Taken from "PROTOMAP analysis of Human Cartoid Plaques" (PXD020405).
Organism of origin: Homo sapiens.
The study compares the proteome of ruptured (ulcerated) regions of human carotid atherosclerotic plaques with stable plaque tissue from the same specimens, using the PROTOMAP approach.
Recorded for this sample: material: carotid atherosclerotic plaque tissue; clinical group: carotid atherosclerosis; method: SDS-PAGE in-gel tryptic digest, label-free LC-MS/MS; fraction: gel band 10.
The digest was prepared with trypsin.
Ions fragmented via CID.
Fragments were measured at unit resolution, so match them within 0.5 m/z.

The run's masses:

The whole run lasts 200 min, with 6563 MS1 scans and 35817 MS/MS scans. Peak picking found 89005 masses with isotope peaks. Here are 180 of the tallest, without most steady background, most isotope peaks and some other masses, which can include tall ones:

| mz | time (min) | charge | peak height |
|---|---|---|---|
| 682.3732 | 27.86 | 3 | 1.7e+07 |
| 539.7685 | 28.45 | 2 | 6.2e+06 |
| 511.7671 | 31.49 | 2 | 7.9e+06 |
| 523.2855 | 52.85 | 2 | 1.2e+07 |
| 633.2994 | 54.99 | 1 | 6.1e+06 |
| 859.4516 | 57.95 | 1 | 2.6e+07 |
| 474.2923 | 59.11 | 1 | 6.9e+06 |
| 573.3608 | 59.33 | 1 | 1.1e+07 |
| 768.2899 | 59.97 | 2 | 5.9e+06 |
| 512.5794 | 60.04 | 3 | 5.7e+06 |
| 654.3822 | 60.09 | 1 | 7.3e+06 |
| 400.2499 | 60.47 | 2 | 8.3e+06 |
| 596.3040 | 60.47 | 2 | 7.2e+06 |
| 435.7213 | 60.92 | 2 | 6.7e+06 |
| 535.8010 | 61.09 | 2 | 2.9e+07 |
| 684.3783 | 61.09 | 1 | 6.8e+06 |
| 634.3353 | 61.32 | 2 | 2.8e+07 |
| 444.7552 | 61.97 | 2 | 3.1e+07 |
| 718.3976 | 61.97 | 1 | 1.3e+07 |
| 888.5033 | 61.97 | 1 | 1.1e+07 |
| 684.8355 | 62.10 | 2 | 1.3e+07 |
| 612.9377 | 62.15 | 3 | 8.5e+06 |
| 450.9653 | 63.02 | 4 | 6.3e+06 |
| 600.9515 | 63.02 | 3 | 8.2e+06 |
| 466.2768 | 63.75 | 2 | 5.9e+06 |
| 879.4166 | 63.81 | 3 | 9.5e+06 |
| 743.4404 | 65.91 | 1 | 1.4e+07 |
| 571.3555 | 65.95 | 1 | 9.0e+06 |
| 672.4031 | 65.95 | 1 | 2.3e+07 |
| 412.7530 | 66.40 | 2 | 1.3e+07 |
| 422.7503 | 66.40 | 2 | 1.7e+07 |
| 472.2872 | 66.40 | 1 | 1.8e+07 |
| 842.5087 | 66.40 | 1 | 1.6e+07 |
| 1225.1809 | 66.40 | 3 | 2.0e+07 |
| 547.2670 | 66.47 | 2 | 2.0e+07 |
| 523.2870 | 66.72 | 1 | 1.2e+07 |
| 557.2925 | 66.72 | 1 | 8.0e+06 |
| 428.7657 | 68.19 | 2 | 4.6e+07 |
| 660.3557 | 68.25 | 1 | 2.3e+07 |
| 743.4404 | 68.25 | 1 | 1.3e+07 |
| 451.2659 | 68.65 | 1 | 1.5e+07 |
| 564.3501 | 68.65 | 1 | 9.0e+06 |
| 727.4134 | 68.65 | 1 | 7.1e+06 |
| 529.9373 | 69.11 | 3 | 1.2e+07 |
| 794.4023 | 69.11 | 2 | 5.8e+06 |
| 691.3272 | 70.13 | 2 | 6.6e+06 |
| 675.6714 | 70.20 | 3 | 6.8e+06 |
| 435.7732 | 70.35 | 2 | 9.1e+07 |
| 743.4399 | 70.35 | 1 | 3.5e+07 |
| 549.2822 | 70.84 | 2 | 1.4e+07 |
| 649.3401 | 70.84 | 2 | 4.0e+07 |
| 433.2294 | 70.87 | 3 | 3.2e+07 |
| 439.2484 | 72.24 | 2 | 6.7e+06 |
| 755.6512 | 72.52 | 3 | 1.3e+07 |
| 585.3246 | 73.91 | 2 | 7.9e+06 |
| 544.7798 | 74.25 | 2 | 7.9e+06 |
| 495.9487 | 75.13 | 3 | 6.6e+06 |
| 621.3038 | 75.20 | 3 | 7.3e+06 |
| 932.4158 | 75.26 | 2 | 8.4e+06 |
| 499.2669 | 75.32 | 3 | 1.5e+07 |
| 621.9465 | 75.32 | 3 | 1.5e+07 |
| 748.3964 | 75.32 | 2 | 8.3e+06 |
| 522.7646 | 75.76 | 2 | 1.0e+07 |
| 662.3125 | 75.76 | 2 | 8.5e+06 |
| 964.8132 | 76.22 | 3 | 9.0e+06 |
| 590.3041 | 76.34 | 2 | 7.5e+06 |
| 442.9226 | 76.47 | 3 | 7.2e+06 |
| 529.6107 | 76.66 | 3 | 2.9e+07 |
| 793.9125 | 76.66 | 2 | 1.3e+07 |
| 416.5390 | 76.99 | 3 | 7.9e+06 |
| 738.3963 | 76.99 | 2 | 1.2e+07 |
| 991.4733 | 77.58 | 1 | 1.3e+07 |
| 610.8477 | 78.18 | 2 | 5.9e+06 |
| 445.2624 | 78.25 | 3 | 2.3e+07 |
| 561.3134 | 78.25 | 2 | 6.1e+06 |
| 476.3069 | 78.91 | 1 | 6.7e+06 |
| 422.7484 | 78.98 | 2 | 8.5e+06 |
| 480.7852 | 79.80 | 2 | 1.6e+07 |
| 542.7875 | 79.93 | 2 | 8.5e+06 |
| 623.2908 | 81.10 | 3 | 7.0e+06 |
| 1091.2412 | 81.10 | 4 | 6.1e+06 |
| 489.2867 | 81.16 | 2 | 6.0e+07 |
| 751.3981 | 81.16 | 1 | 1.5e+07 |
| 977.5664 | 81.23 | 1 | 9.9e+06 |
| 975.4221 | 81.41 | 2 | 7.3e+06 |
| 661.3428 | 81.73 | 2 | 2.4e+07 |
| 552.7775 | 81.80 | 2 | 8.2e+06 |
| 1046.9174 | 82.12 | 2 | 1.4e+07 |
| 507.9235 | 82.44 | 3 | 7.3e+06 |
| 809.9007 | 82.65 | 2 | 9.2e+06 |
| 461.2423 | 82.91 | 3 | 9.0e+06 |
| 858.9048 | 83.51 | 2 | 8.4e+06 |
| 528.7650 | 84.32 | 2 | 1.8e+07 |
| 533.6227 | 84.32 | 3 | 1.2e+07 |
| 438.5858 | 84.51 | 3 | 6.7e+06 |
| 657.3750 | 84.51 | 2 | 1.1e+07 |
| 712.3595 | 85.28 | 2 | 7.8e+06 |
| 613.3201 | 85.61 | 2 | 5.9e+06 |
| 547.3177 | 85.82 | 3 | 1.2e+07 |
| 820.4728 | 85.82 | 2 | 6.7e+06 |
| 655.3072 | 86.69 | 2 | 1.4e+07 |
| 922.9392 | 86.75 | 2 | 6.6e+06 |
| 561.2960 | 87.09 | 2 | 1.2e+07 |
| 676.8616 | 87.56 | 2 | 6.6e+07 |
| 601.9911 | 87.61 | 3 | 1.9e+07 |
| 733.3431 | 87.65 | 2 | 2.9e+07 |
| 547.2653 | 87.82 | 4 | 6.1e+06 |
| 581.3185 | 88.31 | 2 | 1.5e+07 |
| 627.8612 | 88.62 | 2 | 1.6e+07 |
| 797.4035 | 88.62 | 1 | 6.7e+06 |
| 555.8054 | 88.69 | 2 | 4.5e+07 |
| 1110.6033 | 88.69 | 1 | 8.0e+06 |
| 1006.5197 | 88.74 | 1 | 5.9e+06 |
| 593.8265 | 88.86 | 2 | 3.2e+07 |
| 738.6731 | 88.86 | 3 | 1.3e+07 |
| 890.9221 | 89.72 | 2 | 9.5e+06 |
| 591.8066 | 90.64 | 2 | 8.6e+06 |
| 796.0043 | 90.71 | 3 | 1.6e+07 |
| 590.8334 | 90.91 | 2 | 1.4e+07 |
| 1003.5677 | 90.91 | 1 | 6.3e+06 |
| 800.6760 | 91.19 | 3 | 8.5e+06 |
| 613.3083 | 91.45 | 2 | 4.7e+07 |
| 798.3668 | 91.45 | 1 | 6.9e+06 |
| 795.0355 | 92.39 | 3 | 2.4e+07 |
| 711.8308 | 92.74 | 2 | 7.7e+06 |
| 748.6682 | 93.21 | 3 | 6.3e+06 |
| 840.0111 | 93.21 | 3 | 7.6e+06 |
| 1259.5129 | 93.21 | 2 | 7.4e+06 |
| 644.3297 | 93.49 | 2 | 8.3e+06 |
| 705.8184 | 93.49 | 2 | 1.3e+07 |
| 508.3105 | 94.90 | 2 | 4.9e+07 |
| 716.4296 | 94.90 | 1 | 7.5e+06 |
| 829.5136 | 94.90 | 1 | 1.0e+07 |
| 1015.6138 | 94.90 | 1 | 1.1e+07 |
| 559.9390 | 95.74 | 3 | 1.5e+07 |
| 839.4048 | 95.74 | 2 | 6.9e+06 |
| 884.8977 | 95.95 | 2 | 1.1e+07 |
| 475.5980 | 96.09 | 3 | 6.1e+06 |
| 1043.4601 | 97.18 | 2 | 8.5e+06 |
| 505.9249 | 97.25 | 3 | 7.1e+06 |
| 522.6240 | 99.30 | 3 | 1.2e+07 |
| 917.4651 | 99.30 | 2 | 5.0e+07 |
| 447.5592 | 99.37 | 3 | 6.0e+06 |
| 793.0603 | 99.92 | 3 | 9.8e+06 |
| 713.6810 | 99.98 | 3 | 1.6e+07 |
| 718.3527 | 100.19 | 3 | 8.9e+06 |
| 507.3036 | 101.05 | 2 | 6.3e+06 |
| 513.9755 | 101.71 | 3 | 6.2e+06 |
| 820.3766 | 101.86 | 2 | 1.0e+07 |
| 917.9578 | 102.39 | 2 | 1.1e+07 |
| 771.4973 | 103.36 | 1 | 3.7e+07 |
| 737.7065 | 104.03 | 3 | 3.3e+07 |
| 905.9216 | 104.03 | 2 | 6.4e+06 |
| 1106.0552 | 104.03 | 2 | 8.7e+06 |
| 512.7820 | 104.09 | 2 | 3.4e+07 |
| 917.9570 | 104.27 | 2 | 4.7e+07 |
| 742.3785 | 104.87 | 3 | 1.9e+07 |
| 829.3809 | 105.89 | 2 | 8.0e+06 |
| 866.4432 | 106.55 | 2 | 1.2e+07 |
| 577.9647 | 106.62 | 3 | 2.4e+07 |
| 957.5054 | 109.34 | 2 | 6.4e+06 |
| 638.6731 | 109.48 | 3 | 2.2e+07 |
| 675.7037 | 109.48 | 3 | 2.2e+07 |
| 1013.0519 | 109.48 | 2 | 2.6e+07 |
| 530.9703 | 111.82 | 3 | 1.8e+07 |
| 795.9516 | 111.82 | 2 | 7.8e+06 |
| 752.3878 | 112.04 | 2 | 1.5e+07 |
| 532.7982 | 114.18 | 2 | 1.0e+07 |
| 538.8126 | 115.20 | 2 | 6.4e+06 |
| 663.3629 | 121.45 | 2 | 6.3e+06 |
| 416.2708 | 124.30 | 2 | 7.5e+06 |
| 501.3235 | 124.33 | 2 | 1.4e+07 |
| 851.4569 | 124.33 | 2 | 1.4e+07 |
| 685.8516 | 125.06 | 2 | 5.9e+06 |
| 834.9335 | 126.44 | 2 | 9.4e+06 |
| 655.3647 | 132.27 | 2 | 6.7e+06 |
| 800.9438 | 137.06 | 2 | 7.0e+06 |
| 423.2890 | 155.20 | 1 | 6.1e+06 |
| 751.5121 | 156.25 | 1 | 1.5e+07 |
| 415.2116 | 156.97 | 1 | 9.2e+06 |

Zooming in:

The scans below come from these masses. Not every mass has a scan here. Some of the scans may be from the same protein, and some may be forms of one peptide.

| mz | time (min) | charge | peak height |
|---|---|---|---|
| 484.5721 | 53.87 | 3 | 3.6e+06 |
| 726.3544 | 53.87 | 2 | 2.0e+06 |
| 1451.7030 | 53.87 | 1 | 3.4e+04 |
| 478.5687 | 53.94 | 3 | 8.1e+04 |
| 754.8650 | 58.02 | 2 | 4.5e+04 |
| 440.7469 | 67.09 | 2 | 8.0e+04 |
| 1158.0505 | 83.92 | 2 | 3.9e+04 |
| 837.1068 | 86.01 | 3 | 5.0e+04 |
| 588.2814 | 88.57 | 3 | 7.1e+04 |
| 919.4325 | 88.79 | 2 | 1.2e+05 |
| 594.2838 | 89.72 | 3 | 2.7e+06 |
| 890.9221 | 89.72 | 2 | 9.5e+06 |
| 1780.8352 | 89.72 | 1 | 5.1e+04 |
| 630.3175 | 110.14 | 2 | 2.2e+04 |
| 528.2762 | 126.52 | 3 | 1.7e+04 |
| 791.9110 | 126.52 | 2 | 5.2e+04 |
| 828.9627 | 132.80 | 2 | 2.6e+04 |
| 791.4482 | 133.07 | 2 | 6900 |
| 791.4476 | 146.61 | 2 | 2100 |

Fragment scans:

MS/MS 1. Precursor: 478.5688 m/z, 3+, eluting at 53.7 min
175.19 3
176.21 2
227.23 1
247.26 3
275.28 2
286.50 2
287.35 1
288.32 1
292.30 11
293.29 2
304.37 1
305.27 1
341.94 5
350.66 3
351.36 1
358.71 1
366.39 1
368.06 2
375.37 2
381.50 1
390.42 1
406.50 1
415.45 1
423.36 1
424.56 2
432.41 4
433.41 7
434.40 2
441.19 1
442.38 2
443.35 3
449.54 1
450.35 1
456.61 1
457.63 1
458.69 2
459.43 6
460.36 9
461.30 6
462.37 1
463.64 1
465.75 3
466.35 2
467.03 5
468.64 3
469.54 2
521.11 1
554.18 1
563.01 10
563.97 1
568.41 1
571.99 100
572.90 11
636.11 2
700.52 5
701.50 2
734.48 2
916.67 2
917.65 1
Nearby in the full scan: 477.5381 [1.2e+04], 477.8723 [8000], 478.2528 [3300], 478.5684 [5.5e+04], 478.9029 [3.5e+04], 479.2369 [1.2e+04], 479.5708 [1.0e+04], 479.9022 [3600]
Candidate: YKPESEELT(-18.01)AER
Estimated probability: 70%
Other candidates: YKPESEE(-18.01)LTAER, probability 10%
Protein: Protein disulfide-isomerase (P4HB, P07237)
What each peak is, assuming the first: y10++ at 571.99 | b2 at 292.30 | y10-H2O++ at 563.01 | y6 at 700.52 | y6-H2O++ at 341.94 | b7++ at 432.41 | y1 at 175.19 | y6++ at 350.66 | b6 at 734.48 | y8 at 916.67 | y6 iso1 at 701.50 | y8 iso1 at 917.65

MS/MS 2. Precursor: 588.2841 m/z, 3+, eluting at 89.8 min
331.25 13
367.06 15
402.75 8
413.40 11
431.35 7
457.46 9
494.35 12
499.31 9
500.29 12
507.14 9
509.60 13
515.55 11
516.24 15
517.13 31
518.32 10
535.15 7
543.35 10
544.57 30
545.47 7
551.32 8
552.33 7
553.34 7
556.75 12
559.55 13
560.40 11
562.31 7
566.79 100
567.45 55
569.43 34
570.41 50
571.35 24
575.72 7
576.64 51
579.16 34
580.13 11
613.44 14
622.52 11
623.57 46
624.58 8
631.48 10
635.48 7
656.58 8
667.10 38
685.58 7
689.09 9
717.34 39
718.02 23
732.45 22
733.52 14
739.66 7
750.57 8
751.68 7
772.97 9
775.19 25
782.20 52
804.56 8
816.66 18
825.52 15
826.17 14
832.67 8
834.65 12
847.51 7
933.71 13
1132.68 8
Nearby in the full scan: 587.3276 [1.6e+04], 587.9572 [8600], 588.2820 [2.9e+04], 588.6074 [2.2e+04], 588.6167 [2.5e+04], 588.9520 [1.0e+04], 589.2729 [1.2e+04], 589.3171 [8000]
Candidate: VDATEES(-18.01)DLAQQYGVR
Estimated probability: 15%
Other candidates: VDATEESD(-18.01)LAQQYGVR, probability 15%
Protein: Protein disulfide-isomerase (P4HB, P07237), if the peptide is right
What each peak is, assuming the first: y14++ at 775.19 | y6-H2O at 732.45 | b5 at 516.24 | y3 at 331.25 | y4 at 494.35 | y5 at 622.52 | y12++ at 689.09 | b10++ at 507.14 | y6 at 750.57 | y15++ at 832.67 | y13++ at 739.66 | b11-H2O++ at 562.31 | b12++ at 635.48

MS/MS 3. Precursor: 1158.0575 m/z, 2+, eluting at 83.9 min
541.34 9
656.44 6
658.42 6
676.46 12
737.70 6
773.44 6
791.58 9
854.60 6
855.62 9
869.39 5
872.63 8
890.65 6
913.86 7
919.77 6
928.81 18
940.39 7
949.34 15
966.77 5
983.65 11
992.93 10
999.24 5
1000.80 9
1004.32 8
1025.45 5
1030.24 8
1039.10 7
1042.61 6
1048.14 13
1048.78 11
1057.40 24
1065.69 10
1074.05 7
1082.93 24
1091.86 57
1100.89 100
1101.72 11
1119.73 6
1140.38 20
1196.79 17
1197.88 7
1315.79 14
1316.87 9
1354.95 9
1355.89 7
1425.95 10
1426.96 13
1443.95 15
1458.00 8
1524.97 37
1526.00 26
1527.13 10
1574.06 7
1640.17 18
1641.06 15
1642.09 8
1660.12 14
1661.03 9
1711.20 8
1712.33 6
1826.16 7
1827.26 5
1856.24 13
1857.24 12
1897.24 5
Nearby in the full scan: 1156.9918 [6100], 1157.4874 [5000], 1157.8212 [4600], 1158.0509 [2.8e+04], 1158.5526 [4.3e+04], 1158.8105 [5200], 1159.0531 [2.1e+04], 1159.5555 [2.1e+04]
Candidate: VGDSTPVSEKPVSAAVDAN(+0.98)ASESP
Estimated probability: 85%
Protein: Golgi reassembly-stacking protein 2 (GORASP2, Q9H8Y8)
What each peak is: b23++ at 1100.89 | b23-H2O++ at 1091.86 | b16 at 1524.97 | b16 iso1 at 1526.00 | b22++ at 1057.40 | y19++ at 928.81 | b12 at 1196.79 | b20++ at 949.34 | y15 at 1443.95 | y14 at 1315.79 | y17 at 1660.12 | y15-NH3 at 1426.96 | y19 at 1856.24 | y19 iso1 at 1857.24 | y7 at 676.46 | b10-NH3 at 983.65 | b15 at 1425.95 | b21++ at 992.93 | y17 iso1 at 1661.03 | b14 at 1354.95 | y14 iso1 at 1316.87 | b9-NH3 at 855.62 | b10 at 1000.80 | y8 at 791.58 | b18 at 1711.20 | b9 at 872.63 | b12 iso1 at 1197.88 | b19 at 1826.16 | b14 iso1 at 1355.89 | y12 at 1119.73 | y19-H2O++ at 919.77 | y8-H2O at 773.44 | b9-H2O at 854.60 | b7 at 656.44 | y7-H2O at 658.42 | b18 iso1 at 1712.33 | y9 at 890.65 | b19 iso1 at 1827.26 | b20 at 1897.24

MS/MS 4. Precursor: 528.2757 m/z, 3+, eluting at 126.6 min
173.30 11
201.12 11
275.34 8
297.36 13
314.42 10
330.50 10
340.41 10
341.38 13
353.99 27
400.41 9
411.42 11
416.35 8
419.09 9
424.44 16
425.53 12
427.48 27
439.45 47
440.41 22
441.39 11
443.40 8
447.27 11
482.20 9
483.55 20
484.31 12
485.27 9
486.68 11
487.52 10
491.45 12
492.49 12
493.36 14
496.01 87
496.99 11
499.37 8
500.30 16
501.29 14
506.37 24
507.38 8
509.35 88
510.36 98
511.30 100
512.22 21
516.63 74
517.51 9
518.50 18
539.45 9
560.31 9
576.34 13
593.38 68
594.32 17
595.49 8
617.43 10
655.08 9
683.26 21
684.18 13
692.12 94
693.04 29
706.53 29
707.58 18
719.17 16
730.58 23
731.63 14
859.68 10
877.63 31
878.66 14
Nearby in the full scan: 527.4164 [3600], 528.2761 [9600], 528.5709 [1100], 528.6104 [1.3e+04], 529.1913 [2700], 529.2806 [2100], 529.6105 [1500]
Candidate: SLSSLELFLSC(+57.02)AQK
Estimated probability: 99%
Protein: Coiled-coil domain-containing protein 91 (CCDC91, Q7Z6B0)
What each peak is: y12++ at 692.12 | b9++ at 496.01 | y5 at 593.38 | b8++ at 439.45 | b8 at 877.63 | y6 at 706.53 | y6++ at 353.99 | y7++ at 427.48 | y4 at 506.37 | b7 at 730.58 | y6 iso1 at 707.58 | y5 iso1 at 594.32 | b13++ at 719.17 | b8 iso1 at 878.66 | b7 iso1 at 731.63 | y5-NH3 at 576.34 | a2 at 173.30 | b6 at 617.43 | b10++ or y9-H2O++ at 539.45 | b12++ at 655.08 | y4 iso1 at 507.38 | y2 at 275.34

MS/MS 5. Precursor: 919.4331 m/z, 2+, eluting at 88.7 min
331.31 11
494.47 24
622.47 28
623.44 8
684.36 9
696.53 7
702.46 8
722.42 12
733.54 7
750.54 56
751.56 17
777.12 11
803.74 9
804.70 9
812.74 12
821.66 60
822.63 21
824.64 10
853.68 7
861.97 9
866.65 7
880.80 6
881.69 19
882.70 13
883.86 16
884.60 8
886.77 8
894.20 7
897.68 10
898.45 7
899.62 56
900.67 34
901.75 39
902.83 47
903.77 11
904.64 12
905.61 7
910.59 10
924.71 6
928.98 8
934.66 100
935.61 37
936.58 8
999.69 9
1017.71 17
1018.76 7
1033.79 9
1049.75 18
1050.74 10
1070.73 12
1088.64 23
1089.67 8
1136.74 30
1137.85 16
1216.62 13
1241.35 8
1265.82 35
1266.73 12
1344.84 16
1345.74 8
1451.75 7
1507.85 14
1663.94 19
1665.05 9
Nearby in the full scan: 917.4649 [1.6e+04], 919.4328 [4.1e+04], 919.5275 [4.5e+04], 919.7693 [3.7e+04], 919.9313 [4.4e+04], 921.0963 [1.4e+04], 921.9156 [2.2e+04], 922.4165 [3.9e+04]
Candidate: VDATE(+57.02)ESDLAQQYGVR
Estimated probability: 75%
Protein: Protein disulfide-isomerase (P4HB, P07237), if the peptide is right
What each peak is: y8 at 934.66 | y7 at 821.66 | y6 at 750.54 | y8 iso1 at 935.61 | y11 at 1265.82 | y10 at 1136.74 | y5 at 622.47 | y4 at 494.47 | b10 at 1088.64 | y7 iso1 at 822.63 | b15 at 1663.94 | y9 at 1049.75 | b9 at 1017.71 | y6 iso1 at 751.56 | b12 at 1344.84 | y10 iso1 at 1137.85 | b13 at 1507.85 | b11 at 1216.62 | y11 iso1 at 1266.73 | b10-H2O at 1070.73 | b8 at 904.64 | y14++ at 812.74 | y3 at 331.31 | y13++ at 777.12 | precursor-H2O++ at 910.59 | y9 iso1 at 1050.74 | b6-H2O at 684.36 | b9-H2O at 999.69 | y14-H2O++ or y7-H2O at 803.74 | b15 iso1 at 1665.05 | b6 at 702.46 | b10 iso1 at 1089.67 | b12 iso1 at 1345.74 | y5 iso1 at 623.44 | b8 iso1 at 905.61 | b9 iso1 at 1018.76 | y12 at 1451.75 | y6-NH3 at 733.54

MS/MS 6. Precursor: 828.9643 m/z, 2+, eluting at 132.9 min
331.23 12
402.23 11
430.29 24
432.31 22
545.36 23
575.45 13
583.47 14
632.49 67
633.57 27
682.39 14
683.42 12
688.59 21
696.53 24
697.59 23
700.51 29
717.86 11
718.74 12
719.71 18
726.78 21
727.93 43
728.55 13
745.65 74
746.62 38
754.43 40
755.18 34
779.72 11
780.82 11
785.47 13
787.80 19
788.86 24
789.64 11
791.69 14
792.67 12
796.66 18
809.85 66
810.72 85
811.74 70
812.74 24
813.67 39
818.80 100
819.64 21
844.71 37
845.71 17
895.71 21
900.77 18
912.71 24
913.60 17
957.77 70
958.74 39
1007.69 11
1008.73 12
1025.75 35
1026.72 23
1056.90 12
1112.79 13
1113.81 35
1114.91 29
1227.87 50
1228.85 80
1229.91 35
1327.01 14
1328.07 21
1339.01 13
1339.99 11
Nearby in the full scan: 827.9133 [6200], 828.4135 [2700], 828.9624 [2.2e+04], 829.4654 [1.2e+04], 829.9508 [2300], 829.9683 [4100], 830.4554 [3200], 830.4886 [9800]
Candidate: SDQVNGVLVLSLLD(+57.02)K
Estimated probability: 70%
Other candidates: SDQVNGVLVLSLLDK(+57.02), probability 5%
Protein: Caveolae-associated protein 1 (CAVIN1, Q6NZI2), if the peptide is right
What each peak is, assuming the first: y6 at 745.65 | y8 at 957.77 | y5 at 632.49 | y11 at 1227.87 | b8 at 813.67 | y8 iso1 at 958.74 | y6 iso1 at 746.62 | y7 at 844.71 | b10 at 1025.75 | y10 at 1113.81 | b7 at 700.51 | y10 iso1 at 1114.91 | y5 iso1 at 633.57 | b9 at 912.71 | b4 at 430.29 | y4 at 545.36 | b10 iso1 at 1026.72 | y3 at 432.31 | b9-NH3 at 895.71 | b9 iso1 at 913.60 | y7 iso1 at 845.71 | b6-H2O at 583.47 | y12 at 1327.01 | b7-H2O at 682.39 | b13 at 1339.01 | b11 at 1112.79 | y6-NH3 at 728.55 | y9 at 1056.90 | b3 at 331.23 | b10-NH3 at 1008.73 | b10-H2O at 1007.69 | b13 iso1 at 1339.99

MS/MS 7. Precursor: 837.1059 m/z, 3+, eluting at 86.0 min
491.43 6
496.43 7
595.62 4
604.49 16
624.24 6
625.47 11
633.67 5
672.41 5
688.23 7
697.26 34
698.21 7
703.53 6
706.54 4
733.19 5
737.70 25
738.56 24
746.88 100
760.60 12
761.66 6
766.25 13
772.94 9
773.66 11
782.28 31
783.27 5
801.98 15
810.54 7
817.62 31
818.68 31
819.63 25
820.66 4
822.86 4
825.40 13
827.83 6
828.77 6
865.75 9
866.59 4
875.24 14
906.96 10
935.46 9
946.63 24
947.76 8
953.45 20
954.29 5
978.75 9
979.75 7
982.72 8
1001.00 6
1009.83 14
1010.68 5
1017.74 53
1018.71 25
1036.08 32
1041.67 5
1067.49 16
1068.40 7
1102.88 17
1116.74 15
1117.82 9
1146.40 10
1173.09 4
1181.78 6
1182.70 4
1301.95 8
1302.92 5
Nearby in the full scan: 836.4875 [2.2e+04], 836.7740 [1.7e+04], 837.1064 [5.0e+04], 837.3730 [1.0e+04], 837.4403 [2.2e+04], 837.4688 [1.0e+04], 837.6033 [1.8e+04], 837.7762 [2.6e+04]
Candidate: SPRPTSAPAITQ(+0.98)GQVAEGGVLDASAK
Estimated probability: 60%
Other candidates: SPRPTSAPAITQGQ(+0.98)VAEGGVLDASAK, probability 30%
Protein: Protein 4.1 (EPB41, P11171)
What each peak is, assuming the first: b15++ at 746.88 | y11 at 1017.74 | b14++ at 697.26 | y9 at 817.62 | b16++ at 782.28 | y11 iso1 at 1018.71 | y10 at 946.63 | b20++ at 953.45 | y6 at 604.49 | b22++ at 1067.49 | y12 at 1116.74 | y8 at 760.60 | b16-H2O++ at 773.66 | y19++ at 906.96 | b10 at 978.75 | y12 iso1 at 1117.82 | y10 iso1 at 947.76 | y14 at 1301.95 | b10 iso1 at 979.75 | y8 iso1 at 761.66 | y7 at 703.53 | y5 at 491.43 | y14 iso1 at 1302.92 | b13++ at 633.67

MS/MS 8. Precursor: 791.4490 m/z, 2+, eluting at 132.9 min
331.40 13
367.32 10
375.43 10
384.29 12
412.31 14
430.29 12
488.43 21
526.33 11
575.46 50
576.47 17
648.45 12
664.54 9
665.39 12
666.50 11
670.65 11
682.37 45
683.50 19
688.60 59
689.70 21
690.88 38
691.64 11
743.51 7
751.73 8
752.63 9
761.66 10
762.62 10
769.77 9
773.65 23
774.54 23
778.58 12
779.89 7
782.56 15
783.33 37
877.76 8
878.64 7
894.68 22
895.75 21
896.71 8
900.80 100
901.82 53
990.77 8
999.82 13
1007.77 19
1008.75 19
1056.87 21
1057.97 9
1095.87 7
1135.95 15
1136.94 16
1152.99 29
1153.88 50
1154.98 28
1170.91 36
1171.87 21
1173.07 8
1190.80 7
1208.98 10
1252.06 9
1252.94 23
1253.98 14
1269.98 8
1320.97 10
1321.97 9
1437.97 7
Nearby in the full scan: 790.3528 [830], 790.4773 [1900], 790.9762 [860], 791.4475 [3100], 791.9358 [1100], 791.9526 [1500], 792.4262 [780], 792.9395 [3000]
Candidate: SD(-18.01)QVNGVLVLSLLDK
Estimated probability: 45%
Other candidates: S(-18.01)DQVNGVLVLSLLDK, probability 35%
Protein: Caveolae-associated protein 1 (CAVIN1, Q6NZI2), if the peptide is right
What each peak is, assuming the first: y8 at 900.80 | y6 at 688.60 | y8 iso1 at 901.82 | y11-NH3 at 1153.88 | y5 at 575.46 | b7 at 682.37 | y11 at 1170.91 | y11-NH3 iso1 at 1154.98 | y12-NH3 at 1252.94 | b9 at 894.68 | y6 iso1 at 689.70 | y4 at 488.43 | y10 at 1056.87 | y11 iso1 at 1171.87 | b7 iso1 at 683.50 | b10 at 1007.77 | y5 iso1 at 576.47 | precursor-H2O++ at 782.56 | b4 at 412.31 | y12-NH3 iso1 at 1253.98 | y9 at 999.82 | b7-NH3 at 665.39 | a4 at 384.29 | b8-NH3 at 778.58 | b5 at 526.33 | y6-H2O at 670.65 | y3 at 375.43 | b13 at 1320.97 | b13 iso1 at 1321.97 | y10 iso1 at 1057.97 | b7-H2O at 664.54 | b10-NH3 at 990.77 | y12 at 1269.98 | b9-NH3 at 877.76 | b12-NH3 at 1190.80

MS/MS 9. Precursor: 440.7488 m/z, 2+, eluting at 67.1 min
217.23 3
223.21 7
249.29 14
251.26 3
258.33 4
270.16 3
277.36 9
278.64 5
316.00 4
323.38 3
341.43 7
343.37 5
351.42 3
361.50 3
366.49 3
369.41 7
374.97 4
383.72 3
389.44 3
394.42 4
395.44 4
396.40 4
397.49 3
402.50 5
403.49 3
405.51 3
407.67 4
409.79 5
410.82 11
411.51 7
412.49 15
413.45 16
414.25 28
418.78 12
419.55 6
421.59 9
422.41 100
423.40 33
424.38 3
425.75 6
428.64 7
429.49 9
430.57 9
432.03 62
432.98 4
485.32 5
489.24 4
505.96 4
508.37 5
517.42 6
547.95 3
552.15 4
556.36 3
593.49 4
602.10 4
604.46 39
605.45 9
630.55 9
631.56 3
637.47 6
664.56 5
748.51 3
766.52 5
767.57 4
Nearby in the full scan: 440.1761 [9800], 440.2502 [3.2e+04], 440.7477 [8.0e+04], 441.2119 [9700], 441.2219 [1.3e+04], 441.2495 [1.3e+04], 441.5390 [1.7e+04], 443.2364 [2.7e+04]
Candidate: LGSFTSIR
Estimated probability: 60%
Protein: Inactive serine/threonine-protein kinase TEX14 (TEX14, Q8IWB6), if the peptide is right
What each peak is: precursor-H2O++ at 432.03

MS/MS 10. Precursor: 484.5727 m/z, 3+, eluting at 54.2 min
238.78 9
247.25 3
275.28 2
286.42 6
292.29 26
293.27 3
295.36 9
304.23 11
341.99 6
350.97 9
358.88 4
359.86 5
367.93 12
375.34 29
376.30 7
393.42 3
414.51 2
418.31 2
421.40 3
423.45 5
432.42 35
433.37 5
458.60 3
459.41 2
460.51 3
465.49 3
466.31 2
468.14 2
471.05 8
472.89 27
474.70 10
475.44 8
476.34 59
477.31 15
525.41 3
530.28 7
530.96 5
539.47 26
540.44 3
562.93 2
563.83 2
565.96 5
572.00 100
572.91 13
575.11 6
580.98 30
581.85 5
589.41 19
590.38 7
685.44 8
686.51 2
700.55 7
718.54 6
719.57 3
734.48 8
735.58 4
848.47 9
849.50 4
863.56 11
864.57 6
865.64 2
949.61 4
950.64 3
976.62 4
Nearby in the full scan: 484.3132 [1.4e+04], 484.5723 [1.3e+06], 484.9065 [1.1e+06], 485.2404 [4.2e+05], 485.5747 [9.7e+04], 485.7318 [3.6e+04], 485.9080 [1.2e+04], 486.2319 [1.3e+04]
Candidate: YKPESEELTAER
Estimated probability: 99%
Protein: Protein disulfide-isomerase (P4HB, P07237)
What each peak is: y10-H2O++ at 572.00 | y4 at 476.34 | b7++ at 432.42 | y10++ at 580.98 | y3 at 375.34 | b9++ at 539.47 | b2 at 292.29 | y5 at 589.41 | y4 iso1 at 477.31 | b6++ at 367.93 | b7 at 863.56 | y2 at 304.23 | y5++ at 295.36 | y4++ at 238.78 | y6-H2O++ at 350.97 | b6 at 734.48 | y5 iso1 at 590.38 | y3 iso1 at 376.30 | b7 iso1 at 864.57 | y6 at 718.54 | y6++ at 359.86 | b8 at 976.62 | b6 iso1 at 735.58 | y6 iso1 at 719.57 | b2-NH3 at 275.28

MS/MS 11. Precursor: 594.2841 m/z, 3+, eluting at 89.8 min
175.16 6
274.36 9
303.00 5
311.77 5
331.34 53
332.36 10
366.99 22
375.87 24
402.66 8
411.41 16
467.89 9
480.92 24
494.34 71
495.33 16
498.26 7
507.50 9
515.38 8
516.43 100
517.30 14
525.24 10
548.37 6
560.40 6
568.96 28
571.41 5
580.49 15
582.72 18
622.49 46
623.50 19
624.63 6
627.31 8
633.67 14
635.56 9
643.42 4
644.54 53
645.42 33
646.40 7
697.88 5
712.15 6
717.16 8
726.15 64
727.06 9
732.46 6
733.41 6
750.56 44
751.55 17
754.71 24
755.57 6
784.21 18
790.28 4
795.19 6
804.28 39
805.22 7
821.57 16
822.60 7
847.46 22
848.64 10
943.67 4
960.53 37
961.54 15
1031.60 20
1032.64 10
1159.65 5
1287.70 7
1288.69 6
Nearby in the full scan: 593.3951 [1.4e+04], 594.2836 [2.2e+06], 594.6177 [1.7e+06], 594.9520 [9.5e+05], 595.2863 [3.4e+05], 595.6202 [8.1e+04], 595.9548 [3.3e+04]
Candidate: VDATEESDLAQQYGVR
Estimated probability: 99%
Protein: Protein disulfide-isomerase (P4HB, P07237)
What each peak is: b10++ or b5 at 516.43 | y4 at 494.34 | b13++ at 726.15 | y3 at 331.34 | b12++ at 644.54 | y5 at 622.49 | y6 at 750.56 | b15++ at 804.28 | b9 at 960.53 | y10++ at 568.96 | b14++ at 754.71 | b9++ at 480.92 | y6++ at 375.87 | b7++ or y6-H2O++ at 366.99 | b8 at 847.46 | b10 at 1031.60 | y5 iso1 at 623.50 | y14++ at 784.21 | y6 iso1 at 751.55 | y7++ at 411.41 | y7 at 821.57 | y4 iso1 at 495.33 | b11++ at 580.49 | b9 iso1 at 961.54 | y11++ at 633.67 | y9++ at 525.24 | b10 iso1 at 1032.64 | b8 iso1 at 848.64 | b12-H2O++ at 635.56 | y2 at 274.36 | y8++ at 467.89 | b10-H2O++ at 507.50 | b13-H2O++ at 717.16 | b6-H2O at 627.31 | b12 at 1287.70 | y7 iso1 at 822.60 | b5-H2O at 498.26 | b15-H2O++ at 795.19 | y6-NH3 at 733.41 | b12 iso1 at 1288.69 | y1 at 175.16 | b7 at 732.46 | b11 at 1159.65 | y5++ at 311.77 | b11-H2O++ at 571.41 | y12++ at 697.88

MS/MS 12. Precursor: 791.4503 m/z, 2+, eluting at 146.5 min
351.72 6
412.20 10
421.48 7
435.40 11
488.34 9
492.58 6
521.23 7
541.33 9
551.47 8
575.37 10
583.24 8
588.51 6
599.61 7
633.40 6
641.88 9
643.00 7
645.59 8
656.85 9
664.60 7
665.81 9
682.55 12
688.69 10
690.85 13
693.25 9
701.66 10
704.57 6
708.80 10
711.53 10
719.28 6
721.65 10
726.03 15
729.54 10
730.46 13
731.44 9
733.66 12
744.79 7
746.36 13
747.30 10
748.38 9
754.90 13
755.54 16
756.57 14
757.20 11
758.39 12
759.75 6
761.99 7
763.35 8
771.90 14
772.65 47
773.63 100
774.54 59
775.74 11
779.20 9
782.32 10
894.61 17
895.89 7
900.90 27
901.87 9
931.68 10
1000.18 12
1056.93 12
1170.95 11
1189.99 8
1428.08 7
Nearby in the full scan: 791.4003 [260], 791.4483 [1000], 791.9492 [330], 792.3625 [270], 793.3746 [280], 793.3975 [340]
Candidate: S(-18.01)DQVNGVLVLSLLDK
Estimated probability: 40%
Other candidates: SD(-18.01)QVNGVLVLSLLDK, probability 40%
Protein: Caveolae-associated protein 1 (CAVIN1, Q6NZI2)
What each peak is, assuming the first: y8 at 900.90 | b9 at 894.61 | y10 at 1056.93 | b7 at 682.55 | y14++ at 757.20 | y11 at 1170.95 | y6 at 688.69 | b4 at 412.20 | y5 at 575.37 | y8 iso1 at 901.87 | y4 at 488.34 | b6 at 583.24 | b12-H2O at 1189.99 | b7-H2O at 664.60

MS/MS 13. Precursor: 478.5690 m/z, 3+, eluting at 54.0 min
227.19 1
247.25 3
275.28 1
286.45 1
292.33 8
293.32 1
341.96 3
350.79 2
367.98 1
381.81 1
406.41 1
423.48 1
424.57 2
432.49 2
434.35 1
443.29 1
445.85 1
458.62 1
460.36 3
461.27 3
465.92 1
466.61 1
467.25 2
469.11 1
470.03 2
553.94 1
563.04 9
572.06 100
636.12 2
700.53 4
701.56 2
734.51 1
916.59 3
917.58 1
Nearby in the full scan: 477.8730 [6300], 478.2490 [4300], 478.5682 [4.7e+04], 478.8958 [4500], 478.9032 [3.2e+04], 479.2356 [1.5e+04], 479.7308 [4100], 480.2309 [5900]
Candidate: YKPESEELT(-18.01)AER
Estimated probability: 45%
Other candidates: YKPESEELTAE(-18.01)R, probability 30%; YKPESEE(-18.01)LTAER, probability 10%
Protein: Protein disulfide-isomerase (P4HB, P07237)
What each peak is, assuming the first: y10++ at 572.06 | y10-H2O++ at 563.04 | b2 at 292.33 | y6 at 700.53 | y6-H2O++ at 341.96 | y8 at 916.59 | b7++ at 432.49 | y6 iso1 at 701.56 | y8 iso1 at 917.58

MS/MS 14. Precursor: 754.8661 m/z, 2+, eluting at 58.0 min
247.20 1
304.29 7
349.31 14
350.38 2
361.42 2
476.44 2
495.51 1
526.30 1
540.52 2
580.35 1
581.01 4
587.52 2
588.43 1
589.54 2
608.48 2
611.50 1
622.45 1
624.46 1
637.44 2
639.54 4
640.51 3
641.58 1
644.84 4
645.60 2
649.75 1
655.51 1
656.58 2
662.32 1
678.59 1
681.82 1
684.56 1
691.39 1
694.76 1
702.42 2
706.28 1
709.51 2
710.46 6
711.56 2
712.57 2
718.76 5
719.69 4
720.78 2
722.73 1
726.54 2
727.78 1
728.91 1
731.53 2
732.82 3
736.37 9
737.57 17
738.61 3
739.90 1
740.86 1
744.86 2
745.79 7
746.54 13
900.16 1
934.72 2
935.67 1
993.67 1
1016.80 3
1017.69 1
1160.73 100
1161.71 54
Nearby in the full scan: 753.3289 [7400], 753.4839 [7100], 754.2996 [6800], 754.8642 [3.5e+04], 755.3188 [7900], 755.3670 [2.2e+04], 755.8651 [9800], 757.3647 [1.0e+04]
Against scan 10, the neutral mass is about 57.02 Da heavier. Shared peaks include scan 10's y2 and y10++. Moved by the same mass: scan 10's b2 to 349.31.
Candidate: (+57.02)-YKPESEELTAER
Estimated probability: 80%
Protein: Protein disulfide-isomerase (P4HB, P07237), if the peptide is right
What each peak is: y10 at 1160.73 | y10 iso1 at 1161.71 | b2 at 349.31 | y2 at 304.29 | y11++ at 644.84 | y10++ at 581.01 | b2 iso1 at 350.38

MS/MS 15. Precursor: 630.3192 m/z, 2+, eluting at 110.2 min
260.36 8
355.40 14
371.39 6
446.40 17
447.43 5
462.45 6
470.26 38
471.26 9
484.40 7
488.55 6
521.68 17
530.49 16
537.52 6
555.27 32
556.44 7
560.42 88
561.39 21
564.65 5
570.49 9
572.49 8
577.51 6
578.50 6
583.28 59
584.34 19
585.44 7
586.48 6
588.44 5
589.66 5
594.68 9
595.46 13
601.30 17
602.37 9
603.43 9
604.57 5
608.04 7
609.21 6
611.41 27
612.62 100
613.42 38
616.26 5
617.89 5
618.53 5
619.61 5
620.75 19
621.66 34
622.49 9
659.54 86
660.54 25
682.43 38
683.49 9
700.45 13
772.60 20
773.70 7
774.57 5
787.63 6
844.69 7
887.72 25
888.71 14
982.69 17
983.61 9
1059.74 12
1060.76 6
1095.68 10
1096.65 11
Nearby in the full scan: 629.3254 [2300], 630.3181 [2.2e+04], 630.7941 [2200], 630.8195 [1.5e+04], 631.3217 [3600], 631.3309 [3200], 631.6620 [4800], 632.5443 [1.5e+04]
Candidate: EAD(+57.02)DIVNWLK
Estimated probability: 75%
Other candidates: EADD(+57.02)IVNWLK, probability 5%; E(+57.02)ADDIVNWLK, probability 5%
Protein: Protein disulfide-isomerase (P4HB, P07237)
What each peak is, assuming the first: y4 at 560.42 | y5 at 659.54 | b5-H2O at 583.28 | b4-H2O at 470.26 | b6-H2O at 682.43 | precursor-H2O++ at 621.66 | y7 at 887.72 | y5 iso1 at 660.54 | y4 iso1 at 561.39 | y6 at 772.60 | b5-H2O iso1 at 584.34 | y3 at 446.40 | b5 at 601.30 | y8++ at 530.49 | y7 iso1 at 888.71 | b6 at 700.45 | y8 at 1059.74 | b9-NH3 at 1096.65 | b9-H2O at 1095.68 | b4-H2O iso1 at 471.26 | b5 iso1 at 602.37 | b6-H2O iso1 at 683.49 | y2 at 260.36 | y6 iso1 at 773.70 | y8 iso1 at 1060.76 | y3 iso1 at 447.43

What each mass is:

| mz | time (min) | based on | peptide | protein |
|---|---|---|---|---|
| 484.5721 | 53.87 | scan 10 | YKPESEELTAER | P4HB |
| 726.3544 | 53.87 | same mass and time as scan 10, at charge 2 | YKPESEELTAER | P4HB |
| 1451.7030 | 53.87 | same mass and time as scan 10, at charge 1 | YKPESEELTAER | P4HB |
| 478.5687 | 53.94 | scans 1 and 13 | YKPESEELT(-18.01)AER (site uncertain) | P4HB |
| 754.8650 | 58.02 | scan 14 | (+57.02)-YKPESEELTAER (uncertain) | P4HB, if the peptide is right |
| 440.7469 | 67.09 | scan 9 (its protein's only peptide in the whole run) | LGSFTSIR (uncertain) | TEX14, if the peptide is right (rests on one peptide) |
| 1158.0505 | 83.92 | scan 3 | VGDSTPVSEKPVSAAVDAN(+0.98)ASESP | GORASP2 |
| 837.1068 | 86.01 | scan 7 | SPRPTSAPAITQ(+0.98)GQVAEGGVLDASAK (site uncertain) | EPB41 |
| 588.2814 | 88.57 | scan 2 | VDATEES(-18.01)DLAQQYGVR (only a guess) | P4HB, if the peptide is right |
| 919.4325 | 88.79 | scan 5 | VDATE(+57.02)ESDLAQQYGVR (uncertain) | P4HB, if the peptide is right |
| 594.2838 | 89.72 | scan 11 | VDATEESDLAQQYGVR | P4HB |
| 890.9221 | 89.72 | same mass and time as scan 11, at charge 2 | VDATEESDLAQQYGVR | P4HB |
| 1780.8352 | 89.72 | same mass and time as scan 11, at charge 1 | VDATEESDLAQQYGVR | P4HB |
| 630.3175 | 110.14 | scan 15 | EAD(+57.02)DIVNWLK (site uncertain) | P4HB |
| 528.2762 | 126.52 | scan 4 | SLSSLELFLSC(+57.02)AQK | CCDC91 |
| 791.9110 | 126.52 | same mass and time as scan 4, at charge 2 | SLSSLELFLSC(+57.02)AQK | CCDC91 |
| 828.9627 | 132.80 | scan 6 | SDQVNGVLVLSLLD(+57.02)K (uncertain) | CAVIN1, if the peptide is right |
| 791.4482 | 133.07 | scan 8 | SD(-18.01)QVNGVLVLSLLDK (only a guess) | CAVIN1, if the peptide is right |
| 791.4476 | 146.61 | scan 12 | S(-18.01)DQVNGVLVLSLLDK (site uncertain) | CAVIN1 |

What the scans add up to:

- Scans 1, 10, 11, 13 and 15: 3 peptides of Protein disulfide-isomerase (P4HB, P07237). These scans cover residues 82-97, 121-130 and 327-338 of its 508 residues. Scans 2, 5 and 14 may belong here too.